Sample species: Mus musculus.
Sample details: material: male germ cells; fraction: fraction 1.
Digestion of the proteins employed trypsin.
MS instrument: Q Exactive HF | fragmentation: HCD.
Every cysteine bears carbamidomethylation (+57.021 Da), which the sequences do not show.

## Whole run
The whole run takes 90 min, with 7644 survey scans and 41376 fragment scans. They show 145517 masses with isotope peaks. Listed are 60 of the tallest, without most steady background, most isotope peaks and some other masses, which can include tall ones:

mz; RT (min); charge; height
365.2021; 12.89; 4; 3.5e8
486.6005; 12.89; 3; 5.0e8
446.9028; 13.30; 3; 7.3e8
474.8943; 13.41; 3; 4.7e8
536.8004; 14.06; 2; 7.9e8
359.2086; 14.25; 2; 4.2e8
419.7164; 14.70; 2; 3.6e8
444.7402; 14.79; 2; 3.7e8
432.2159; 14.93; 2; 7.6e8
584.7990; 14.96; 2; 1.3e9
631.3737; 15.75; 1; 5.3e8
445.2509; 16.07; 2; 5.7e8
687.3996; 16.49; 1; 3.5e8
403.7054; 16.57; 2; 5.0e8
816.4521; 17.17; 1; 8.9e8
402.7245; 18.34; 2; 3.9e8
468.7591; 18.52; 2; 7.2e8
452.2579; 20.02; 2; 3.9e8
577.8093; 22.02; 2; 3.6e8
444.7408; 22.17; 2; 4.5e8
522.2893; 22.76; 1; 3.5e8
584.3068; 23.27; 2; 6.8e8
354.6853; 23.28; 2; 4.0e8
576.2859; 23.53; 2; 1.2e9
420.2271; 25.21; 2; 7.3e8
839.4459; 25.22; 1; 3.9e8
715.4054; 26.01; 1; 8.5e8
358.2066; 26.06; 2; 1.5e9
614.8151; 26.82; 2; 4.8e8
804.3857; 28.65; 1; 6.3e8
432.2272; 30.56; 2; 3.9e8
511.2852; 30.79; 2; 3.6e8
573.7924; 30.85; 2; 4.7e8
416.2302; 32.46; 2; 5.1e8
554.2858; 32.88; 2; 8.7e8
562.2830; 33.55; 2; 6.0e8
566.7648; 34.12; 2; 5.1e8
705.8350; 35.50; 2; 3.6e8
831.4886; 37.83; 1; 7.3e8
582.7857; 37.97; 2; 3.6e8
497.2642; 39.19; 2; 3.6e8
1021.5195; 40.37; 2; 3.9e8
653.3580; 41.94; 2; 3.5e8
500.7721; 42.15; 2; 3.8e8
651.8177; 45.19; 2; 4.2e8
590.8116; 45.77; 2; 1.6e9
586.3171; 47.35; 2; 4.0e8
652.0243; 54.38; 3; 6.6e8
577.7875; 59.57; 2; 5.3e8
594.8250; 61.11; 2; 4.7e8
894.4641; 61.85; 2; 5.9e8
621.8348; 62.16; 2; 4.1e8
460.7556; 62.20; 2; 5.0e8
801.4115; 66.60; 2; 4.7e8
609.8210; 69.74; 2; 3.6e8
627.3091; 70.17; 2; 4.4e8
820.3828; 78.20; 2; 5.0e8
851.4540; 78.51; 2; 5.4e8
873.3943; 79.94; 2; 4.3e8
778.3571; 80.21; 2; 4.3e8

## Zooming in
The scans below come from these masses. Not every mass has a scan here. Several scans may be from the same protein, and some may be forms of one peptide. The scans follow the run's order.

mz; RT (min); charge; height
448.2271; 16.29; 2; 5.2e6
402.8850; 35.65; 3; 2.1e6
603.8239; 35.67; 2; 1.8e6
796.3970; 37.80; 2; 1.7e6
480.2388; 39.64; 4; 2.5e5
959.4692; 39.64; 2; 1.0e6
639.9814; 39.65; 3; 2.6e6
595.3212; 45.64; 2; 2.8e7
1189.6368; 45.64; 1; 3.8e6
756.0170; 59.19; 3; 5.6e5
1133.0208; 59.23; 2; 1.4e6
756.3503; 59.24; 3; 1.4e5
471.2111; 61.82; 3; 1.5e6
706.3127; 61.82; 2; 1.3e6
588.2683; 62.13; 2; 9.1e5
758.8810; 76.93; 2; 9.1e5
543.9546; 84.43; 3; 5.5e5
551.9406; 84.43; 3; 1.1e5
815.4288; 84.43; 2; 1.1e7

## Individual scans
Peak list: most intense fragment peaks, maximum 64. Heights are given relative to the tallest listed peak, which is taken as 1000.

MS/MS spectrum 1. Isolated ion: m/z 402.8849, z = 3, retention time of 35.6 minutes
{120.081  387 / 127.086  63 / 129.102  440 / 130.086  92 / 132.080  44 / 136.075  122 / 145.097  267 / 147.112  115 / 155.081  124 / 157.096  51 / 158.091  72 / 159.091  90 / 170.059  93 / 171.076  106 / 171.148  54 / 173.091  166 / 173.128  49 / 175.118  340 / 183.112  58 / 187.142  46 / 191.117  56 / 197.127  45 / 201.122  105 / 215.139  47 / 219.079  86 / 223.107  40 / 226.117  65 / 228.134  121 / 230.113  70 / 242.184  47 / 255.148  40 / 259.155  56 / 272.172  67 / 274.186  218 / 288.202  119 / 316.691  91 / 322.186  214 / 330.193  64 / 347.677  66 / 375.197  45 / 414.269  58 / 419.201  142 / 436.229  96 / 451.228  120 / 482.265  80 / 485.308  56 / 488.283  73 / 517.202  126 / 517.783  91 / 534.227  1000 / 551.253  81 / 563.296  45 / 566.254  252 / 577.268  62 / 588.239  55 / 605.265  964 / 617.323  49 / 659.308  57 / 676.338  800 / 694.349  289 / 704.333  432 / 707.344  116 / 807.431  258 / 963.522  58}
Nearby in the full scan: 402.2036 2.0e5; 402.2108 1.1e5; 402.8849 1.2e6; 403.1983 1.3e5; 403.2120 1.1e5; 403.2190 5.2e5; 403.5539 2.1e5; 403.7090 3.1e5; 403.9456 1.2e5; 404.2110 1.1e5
Candidates:
1. ATAGVLKDEFR | secure
Fragment ions:
676.338: y5-H2O+
120.081: Imm-F
175.118: y1+
694.349: y5+
145.097: a2+
807.431: y6+
566.254: y4+
322.186: y2+
173.091: b2+
155.081: b2-H2O+
228.134: internal-AGV
451.228: y3+
517.783: y9++
482.265: y8++
158.091: y1-NH3+
230.113: internal-TAG
347.677: y5++
226.117: y3++
963.522: y8+

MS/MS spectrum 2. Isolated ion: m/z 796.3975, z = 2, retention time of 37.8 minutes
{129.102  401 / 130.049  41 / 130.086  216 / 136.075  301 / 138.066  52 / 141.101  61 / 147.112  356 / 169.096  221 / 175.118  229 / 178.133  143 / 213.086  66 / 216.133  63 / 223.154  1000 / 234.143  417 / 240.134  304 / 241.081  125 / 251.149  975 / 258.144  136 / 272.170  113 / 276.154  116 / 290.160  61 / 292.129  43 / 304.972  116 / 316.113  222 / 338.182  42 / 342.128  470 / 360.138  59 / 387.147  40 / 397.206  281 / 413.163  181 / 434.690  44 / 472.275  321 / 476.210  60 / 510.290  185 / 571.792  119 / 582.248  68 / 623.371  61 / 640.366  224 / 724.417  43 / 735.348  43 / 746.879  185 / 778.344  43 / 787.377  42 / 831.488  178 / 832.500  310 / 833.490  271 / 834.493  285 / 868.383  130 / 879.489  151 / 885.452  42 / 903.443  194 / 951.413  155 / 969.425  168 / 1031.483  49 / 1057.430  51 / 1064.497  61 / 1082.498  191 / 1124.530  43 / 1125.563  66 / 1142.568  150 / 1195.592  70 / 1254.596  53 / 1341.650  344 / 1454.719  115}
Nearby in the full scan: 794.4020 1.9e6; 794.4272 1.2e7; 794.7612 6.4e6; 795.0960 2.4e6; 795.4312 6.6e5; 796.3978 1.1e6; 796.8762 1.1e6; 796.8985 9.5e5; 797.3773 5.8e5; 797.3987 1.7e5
Candidates:
1. HLSEDSQATLLYSK | secure
Fragment ions:
223.154: a2+
251.149: b2+
234.143: y2+
129.102: y1-H2O+
147.112: y1+
1341.650: y12+
136.075: Imm-Y
397.206: y3+
130.086: y1-NH3+
1082.498: b10+
510.290: y4+
969.425: b9+
951.413: b9-H2O+
868.383: b8+
1454.719: y13+
1195.592: b11+
582.248: b5+
1125.563: y10+
216.133: y2-H2O+
1064.497: b10-H2O+
623.371: y5+
476.210: b9-H2O++
1254.596: y11+
434.690: b8++
724.417: y6+
338.182: b3+

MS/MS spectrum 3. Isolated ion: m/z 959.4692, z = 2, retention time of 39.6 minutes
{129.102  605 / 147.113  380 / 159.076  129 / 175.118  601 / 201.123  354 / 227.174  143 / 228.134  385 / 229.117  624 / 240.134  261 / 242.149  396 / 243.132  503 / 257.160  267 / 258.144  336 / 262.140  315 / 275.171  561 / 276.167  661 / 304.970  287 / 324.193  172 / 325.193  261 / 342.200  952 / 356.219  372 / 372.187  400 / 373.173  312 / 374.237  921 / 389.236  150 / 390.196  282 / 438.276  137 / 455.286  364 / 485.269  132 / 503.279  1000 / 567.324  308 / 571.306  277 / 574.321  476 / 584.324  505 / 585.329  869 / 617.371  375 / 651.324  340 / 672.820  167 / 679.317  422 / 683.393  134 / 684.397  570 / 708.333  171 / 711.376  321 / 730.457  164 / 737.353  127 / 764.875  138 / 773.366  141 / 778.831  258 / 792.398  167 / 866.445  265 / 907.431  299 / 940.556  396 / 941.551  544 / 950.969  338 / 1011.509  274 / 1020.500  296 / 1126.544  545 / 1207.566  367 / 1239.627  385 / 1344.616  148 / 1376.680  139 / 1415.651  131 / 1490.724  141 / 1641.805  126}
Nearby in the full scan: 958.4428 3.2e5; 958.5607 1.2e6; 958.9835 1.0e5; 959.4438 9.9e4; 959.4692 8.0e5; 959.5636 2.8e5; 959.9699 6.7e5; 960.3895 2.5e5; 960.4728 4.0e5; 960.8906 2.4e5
Candidates:
1. ADLQNHLDTAQHALQDK | secure
Fragment ions:
503.279: y4+
129.102: y1-H2O+
1126.544: y10+
574.321: y5+
679.317: b6+
372.187: y3-H2O+
1239.627: y11+
147.113: y1+
1207.566: b11+
950.969: p-NH3++
711.376: y6+
262.140: y2+
373.173: y3-NH3+
907.431: b8+
390.196: y3+
1011.509: y9+
866.445: y15++
708.333: b13++
672.820: b12++
792.398: b7+
1344.616: b12+
1490.724: y13+
1376.680: y12+
764.875: b14++
485.269: y4-H2O+
1415.651: b13+
159.076: a2+
737.353: y13-NH3++

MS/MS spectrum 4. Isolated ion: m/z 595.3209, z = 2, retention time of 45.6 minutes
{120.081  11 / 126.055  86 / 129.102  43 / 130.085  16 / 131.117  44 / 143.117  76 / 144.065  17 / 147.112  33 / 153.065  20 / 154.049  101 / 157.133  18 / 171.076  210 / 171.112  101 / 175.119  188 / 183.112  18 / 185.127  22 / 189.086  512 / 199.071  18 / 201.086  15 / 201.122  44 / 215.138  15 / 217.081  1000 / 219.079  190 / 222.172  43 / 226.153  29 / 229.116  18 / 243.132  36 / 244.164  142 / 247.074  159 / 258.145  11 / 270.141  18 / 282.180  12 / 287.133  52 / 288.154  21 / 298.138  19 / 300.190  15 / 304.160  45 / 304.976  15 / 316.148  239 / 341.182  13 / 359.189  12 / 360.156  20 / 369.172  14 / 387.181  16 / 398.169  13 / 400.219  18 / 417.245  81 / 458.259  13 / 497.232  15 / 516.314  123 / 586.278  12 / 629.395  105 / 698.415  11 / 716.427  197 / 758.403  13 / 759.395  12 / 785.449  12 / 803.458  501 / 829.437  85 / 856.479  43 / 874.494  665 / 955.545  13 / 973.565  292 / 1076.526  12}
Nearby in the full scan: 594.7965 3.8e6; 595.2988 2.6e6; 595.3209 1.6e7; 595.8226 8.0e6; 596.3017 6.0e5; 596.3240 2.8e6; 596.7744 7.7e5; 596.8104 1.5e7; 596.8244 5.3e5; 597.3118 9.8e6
Candidates:
1. ESVSLLEKER | probable
Fragment ions:
217.081: b2+
874.494: y7+
189.086: a2+
973.565: y8+
316.148: b3+
175.119: y1+
287.133: y2-NH3+
304.160: y2+
201.122: internal-SL
856.479: y7-H2O+
243.132: internal-LE
288.154: a3+
298.138: b3-H2O+
199.071: b2-H2O+
183.112: internal-SL-H2O
300.190: internal-VSL
215.138: internal-LE-CO
955.545: y8-H2O+
282.180: internal-VSL-H2O
258.145: internal-EK

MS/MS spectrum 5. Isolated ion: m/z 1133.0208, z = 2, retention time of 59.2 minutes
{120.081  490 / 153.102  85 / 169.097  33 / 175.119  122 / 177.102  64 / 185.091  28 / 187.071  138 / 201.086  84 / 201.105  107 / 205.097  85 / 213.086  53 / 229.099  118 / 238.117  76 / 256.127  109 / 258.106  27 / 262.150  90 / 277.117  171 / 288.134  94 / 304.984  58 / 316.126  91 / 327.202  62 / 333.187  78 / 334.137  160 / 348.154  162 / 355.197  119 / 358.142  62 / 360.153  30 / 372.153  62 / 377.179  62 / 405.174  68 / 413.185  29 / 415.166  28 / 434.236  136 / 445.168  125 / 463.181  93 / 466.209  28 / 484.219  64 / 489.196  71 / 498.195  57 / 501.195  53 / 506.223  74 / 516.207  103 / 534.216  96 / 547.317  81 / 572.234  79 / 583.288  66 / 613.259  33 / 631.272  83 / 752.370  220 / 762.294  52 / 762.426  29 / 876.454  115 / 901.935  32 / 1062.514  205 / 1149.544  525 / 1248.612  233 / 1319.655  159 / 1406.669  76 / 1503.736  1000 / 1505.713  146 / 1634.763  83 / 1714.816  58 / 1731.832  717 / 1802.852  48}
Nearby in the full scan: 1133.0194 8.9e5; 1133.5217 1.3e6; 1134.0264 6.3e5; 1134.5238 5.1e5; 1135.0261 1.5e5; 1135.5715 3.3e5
Candidates:
1. EGFEAPMPSAVSGENSQLTASR | secure
Fragment ions:
1503.736: y15+
1731.832: y17+
1149.544: y11+
120.081: Imm-F
1248.612: y12+
752.370: y15++
1062.514: y10+
277.117: internal-FE
348.154: internal-FEA
334.137: b3+
1319.655: y13+
187.071: b2+
434.236: y4+
445.168: b4-H2O+
175.119: y1+
355.197: internal-PSAV
229.099: internal-PM
876.454: y8+
256.127: internal-PSA
201.105: internal-PM-CO
516.207: b5-H2O+
534.216: b5+
463.181: b4+
316.126: b3-H2O+
262.150: y2+
205.097: internal-GF
201.086: internal-EA
1634.763: y16+
631.272: b6+
547.317: y5+
333.187: y3+
1406.669: y14+
238.117: internal-PSA-H2O
506.223: a5+
405.174: internal-GFEA
583.288: internal-PMPSAV
177.102: internal-GF-CO
484.219: internal-PMPSA
1714.816: y17-NH3+
1802.852: y18+
613.259: b6-H2O+
169.097: internal-AP
901.935: y18++
413.185: internal-PMPS
185.091: internal-PS

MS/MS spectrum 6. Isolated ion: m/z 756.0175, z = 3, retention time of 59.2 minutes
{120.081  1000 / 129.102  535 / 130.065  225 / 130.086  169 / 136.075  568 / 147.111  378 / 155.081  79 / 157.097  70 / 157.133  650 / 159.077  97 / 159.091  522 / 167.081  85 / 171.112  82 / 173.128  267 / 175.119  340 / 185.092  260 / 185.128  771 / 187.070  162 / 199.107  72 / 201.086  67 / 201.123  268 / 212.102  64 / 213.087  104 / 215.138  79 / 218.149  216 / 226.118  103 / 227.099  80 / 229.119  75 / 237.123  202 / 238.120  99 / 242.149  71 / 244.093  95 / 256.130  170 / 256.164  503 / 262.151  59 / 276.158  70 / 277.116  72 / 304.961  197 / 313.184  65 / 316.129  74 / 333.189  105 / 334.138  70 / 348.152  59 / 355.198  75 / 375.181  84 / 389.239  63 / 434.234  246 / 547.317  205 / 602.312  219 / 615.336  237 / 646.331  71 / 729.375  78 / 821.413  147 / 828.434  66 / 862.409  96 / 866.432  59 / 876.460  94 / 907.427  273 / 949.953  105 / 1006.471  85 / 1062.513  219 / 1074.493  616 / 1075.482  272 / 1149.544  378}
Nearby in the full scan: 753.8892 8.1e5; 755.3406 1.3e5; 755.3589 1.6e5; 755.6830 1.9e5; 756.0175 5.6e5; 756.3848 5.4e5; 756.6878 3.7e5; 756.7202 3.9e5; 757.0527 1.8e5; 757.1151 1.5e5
Candidates:
1. EGFEAPMPSAVSGENSQLTASR as its M+1 isotope | secure
Fragment ions:
120.081: Imm-F
1149.544: y11+
175.119: y1+
434.234: y4+
1062.513: y10+
547.317: y5+
256.130: internal-PSA
187.070: b2+
333.189: y3+
238.120: internal-PSA-H2O
159.077: a2+
876.460: y8+
355.198: internal-PSAV
316.129: b3-H2O+
334.138: b3+
262.151: y2+
348.152: internal-FEA

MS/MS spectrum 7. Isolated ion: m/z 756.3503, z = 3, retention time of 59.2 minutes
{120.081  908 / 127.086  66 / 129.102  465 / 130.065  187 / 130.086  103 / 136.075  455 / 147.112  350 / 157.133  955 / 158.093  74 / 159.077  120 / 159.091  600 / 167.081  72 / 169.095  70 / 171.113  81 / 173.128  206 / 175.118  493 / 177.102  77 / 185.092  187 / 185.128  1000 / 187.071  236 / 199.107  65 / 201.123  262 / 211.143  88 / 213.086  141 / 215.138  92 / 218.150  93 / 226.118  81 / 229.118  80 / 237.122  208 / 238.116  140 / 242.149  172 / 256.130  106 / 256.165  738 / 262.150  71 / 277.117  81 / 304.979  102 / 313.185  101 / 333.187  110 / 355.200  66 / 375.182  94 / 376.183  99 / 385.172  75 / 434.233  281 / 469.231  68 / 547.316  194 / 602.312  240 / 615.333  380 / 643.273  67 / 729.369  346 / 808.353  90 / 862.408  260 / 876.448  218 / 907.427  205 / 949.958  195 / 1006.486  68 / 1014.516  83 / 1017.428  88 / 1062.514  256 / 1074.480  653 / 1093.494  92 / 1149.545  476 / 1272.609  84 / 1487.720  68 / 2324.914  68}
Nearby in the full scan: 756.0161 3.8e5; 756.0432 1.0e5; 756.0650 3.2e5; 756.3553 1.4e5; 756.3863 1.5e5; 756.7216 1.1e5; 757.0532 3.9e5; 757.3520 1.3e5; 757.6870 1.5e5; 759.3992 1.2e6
Candidates:
1. EGFEAPMPSAVSGENSQLTASR as its M+2 isotope | probable
Fragment ions:
120.081: Imm-F
175.118: y1+
1149.545: y11+
434.233: y4+
1062.514: y10+
187.071: b2+
876.448: y8+
547.316: y5+
238.116: internal-PSA-H2O
159.077: a2+
333.187: y3+
256.130: internal-PSA
1017.428: b10+
158.093: y1-NH3+
262.150: y2+

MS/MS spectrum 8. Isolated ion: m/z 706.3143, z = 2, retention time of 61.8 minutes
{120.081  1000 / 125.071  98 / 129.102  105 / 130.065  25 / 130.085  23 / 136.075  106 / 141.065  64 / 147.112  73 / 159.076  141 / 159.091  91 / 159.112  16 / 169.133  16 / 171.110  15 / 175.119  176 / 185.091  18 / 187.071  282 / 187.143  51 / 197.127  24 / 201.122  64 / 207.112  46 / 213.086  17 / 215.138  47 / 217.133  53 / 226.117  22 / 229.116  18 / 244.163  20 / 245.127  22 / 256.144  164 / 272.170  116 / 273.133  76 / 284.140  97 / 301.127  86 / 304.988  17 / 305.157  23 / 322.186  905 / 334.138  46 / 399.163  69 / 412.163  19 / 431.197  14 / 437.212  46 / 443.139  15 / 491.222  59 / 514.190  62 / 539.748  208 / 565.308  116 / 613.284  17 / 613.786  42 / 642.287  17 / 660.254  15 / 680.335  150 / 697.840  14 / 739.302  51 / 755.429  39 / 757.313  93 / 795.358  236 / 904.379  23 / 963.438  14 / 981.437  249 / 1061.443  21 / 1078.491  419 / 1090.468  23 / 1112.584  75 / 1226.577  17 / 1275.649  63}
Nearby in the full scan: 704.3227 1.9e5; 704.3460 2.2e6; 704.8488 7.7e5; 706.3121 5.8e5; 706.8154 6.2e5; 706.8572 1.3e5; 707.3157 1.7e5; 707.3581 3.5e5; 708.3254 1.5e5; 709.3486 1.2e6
Candidates:
1. GEFPWDDKDFR | secure
Fragment ions:
120.081: Imm-F
322.186: y2+
1078.491: y8+
187.071: b2+
981.437: y7+
795.358: y6+
539.748: y8++
175.119: y1+
256.144: internal-PW-CO
680.335: y5+
159.076: a2+
565.308: y4+
284.140: internal-PW
757.313: internal-PWDDKD
159.091: Imm-W
399.163: internal-PWD
514.190: internal-PWDD
491.222: y7++
217.133: internal-FP-CO
437.212: y3+
334.138: b3+
305.157: y2-NH3+
245.127: internal-FP
613.284: y9++
642.287: internal-PWDDK

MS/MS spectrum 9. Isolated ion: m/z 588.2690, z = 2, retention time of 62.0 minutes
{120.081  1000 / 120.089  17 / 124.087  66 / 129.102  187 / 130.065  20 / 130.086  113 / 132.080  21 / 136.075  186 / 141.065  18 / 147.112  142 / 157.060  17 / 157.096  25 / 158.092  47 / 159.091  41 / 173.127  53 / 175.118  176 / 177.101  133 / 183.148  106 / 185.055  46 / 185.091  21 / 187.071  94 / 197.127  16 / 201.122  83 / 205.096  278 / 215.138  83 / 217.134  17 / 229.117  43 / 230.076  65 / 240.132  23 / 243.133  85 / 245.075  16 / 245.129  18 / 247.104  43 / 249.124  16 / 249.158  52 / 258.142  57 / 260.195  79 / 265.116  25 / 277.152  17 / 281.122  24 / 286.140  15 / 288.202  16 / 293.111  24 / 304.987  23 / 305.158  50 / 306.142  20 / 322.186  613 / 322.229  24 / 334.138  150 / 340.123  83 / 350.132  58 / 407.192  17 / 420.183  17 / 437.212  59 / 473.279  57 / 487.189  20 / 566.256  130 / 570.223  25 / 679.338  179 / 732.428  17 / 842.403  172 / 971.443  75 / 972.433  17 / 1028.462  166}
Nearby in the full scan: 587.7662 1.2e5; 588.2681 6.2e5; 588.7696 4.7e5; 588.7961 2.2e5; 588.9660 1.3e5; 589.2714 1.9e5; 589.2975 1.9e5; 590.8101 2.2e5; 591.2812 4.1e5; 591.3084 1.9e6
Candidates:
1. FGEYIEDFR | secure
Fragment ions:
120.081: Imm-F
322.186: y2+
205.096: b2+
136.075: Imm-Y
679.338: y5+
175.118: y1+
842.403: y6+
1028.462: y8+
334.138: b3+
177.101: a2+
566.256: y4+
187.071: internal-GE
243.133: internal-IE
215.138: internal-IE-CO
971.443: y7+
437.212: y3+
350.132: internal-GEY
249.158: internal-YI-CO
305.158: y2-NH3+
158.092: y1-NH3+
265.116: internal-EY-CO
293.111: internal-EY
306.142: a3+
420.183: y3-NH3+
277.152: internal-YI
245.075: internal-ED

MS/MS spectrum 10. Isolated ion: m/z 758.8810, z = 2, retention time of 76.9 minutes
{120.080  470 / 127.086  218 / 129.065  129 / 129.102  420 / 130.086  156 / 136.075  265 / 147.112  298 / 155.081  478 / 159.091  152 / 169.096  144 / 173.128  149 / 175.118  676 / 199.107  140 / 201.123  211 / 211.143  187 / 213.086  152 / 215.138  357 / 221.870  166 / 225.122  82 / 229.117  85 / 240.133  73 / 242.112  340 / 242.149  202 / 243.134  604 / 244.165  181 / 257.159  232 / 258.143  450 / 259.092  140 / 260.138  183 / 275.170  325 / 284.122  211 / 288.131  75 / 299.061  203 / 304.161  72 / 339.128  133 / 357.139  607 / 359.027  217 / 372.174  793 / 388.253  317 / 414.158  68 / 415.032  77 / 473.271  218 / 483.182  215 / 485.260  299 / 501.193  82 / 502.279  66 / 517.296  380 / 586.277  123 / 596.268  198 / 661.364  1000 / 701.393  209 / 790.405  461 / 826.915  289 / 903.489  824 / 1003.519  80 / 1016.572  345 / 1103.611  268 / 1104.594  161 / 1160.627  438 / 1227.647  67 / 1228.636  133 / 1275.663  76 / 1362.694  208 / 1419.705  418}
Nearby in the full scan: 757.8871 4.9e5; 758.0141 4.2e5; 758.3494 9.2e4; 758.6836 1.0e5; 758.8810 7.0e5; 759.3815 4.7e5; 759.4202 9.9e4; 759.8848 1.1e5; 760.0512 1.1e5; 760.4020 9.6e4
Candidates:
1. PGSDGSILEPLFER | secure
Fragment ions:
661.364: y5+
903.489: y7+
175.118: y1+
357.139: b4+
243.134: internal-LE
155.081: b2+
120.080: Imm-F
790.405: y6+
258.143: internal-GSI
1160.627: y10+
1419.705: y13+
215.138: internal-LE-CO
1016.572: y8+
242.112: b3+
1103.611: y9+
127.086: a2+
483.182: b6-H2O+
201.123: internal-SI
1362.694: y12+
596.268: b7-H2O+
211.143: internal-PL
173.128: internal-SI-CO
339.128: b4-H2O+
501.193: b6+
225.122: internal-LE-H2O
1275.663: y11+
240.133: internal-GSI-H2O
304.161: y2+
414.158: b5+

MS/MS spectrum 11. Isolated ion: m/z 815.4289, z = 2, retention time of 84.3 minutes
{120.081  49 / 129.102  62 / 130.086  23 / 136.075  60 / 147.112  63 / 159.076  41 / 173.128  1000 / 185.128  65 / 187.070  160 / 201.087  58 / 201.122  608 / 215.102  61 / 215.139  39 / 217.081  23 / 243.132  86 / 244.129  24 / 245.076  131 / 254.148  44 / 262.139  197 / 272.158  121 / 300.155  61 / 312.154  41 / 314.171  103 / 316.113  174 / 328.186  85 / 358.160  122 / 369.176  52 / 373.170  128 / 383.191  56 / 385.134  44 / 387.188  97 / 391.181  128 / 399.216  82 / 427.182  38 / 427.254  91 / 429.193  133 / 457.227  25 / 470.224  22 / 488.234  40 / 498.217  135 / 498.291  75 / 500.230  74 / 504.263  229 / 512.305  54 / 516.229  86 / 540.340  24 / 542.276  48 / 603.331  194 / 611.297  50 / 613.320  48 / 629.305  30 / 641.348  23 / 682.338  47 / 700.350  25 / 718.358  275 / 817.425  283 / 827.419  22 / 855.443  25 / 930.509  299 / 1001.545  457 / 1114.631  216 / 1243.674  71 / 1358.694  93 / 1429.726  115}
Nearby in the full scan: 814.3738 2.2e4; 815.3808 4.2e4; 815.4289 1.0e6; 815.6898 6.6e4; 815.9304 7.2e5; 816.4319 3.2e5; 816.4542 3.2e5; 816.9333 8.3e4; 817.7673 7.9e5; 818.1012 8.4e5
Candidates:
1. SLADELALVDVLEDK | secure
Fragment ions:
173.128: a2+
201.122: b2+
1001.545: y9+
930.509: y8+
817.425: y7+
718.358: y6+
504.263: y4+
1114.631: y10+
262.139: y2+
603.331: y5+
316.113: internal-ADE
187.070: internal-AD
498.217: b5-H2O+
429.193: internal-LADE
245.076: internal-DE
373.170: y3-H2O+
391.181: y3+
358.160: internal-DEL
272.158: b3+
1429.726: y13+
314.171: internal-ELA
387.188: b4+
1358.694: y12+
427.254: internal-ELAL
516.229: b5+
243.132: internal-EL
328.186: internal-LVD
1243.674: y11+
185.128: internal-LA
147.112: y1+
129.102: y1-H2O+
300.155: internal-LAD
215.102: internal-VD
369.176: b4-H2O+
611.297: b6-H2O+
682.338: b7-H2O+
254.148: b3-H2O+
159.076: internal-AD-CO
488.234: a5+
215.139: internal-EL-CO
629.305: b6+
700.350: b7+
457.227: internal-DVLE
244.129: y2-H2O+
217.081: internal-DE-CO
130.086: y1-NH3+

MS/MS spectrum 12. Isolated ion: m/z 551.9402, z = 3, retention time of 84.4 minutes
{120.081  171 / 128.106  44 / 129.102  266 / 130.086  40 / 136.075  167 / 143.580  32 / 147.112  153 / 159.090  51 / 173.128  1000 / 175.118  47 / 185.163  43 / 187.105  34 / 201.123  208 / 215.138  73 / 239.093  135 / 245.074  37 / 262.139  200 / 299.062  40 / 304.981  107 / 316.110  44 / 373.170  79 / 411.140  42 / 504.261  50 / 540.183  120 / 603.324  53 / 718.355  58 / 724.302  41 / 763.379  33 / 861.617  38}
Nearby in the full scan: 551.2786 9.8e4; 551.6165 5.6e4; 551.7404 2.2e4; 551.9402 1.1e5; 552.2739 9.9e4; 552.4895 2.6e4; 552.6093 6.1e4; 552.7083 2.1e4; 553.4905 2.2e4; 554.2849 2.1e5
Relative to scan 11, this peptide measures about 23.96 Da heavier. Recurring here: scan 11's b2+, y1+, y2+, y4+, y5+ and y6+. Moved by the same mass: scan 11's b4+ to 411.140, b5+ to 540.183, b7+ to 724.302.
Candidates:
1. SLADELALVDVLEDK plus an aluminium ion in place of three protons (+23.958 Da), site not determined | probable
Fragment ions:
173.128: a2+
129.102: y1-H2O+
201.123: b2+
262.139: y2+
147.112: y1+
540.183: b5+
373.170: y3-H2O+
718.355: y6+
603.324: y5+
504.261: y4+
411.140: b4+
724.302: b7+
130.086: y1-NH3+
245.074: internal-ED

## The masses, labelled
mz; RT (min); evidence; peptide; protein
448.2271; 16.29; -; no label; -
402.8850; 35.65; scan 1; ATAGVLKDEFR; Bod1l
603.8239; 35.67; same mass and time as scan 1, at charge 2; ATAGVLKDEFR; Bod1l
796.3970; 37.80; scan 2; HLSEDSQATLLYSK; Bod1l
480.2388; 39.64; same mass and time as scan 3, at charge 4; ADLQNHLDTAQHALQDK; Eea1
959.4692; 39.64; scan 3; ADLQNHLDTAQHALQDK; Eea1
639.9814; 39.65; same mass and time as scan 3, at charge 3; ADLQNHLDTAQHALQDK; Eea1
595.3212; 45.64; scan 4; ESVSLLEKER; Eea1
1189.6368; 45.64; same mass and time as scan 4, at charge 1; ESVSLLEKER; Eea1
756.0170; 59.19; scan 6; EGFEAPMPSAVSGENSQLTASR as its M+1 isotope; Bod1l
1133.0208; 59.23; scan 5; EGFEAPMPSAVSGENSQLTASR; Bod1l
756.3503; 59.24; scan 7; EGFEAPMPSAVSGENSQLTASR as its M+2 isotope; Bod1l
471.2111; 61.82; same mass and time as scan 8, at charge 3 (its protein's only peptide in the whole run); GEFPWDDKDFR; Afg3l1 (rests on one peptide)
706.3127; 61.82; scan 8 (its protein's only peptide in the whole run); GEFPWDDKDFR; Afg3l1 (rests on one peptide)
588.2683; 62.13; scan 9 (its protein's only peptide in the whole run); FGEYIEDFR; Gramd4 (rests on one peptide)
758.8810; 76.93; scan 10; PGSDGSILEPLFER; Dock5
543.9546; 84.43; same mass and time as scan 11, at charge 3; SLADELALVDVLEDK; Ldhb
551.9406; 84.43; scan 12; SLADELALVDVLEDK plus an aluminium ion in place of three protons (+23.958 Da), site not determined; Ldhb
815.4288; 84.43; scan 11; SLADELALVDVLEDK; Ldhb

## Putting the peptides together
- Scans 1, 2, 5, 6 and 7: 3 peptides of Biorientation of chromosomes in cell division protein 1-like 1 (Bod1l, E9Q6J5). These scans cover residues 1152-1162, 1362-1375 and 2077-2098 of its 3032 residues.
- Scans 3 and 4: 2 peptides of Early endosome antigen 1 (Eea1, Q8BL66). These scans cover residues 537-546 and 663-679 of its 1411 residues.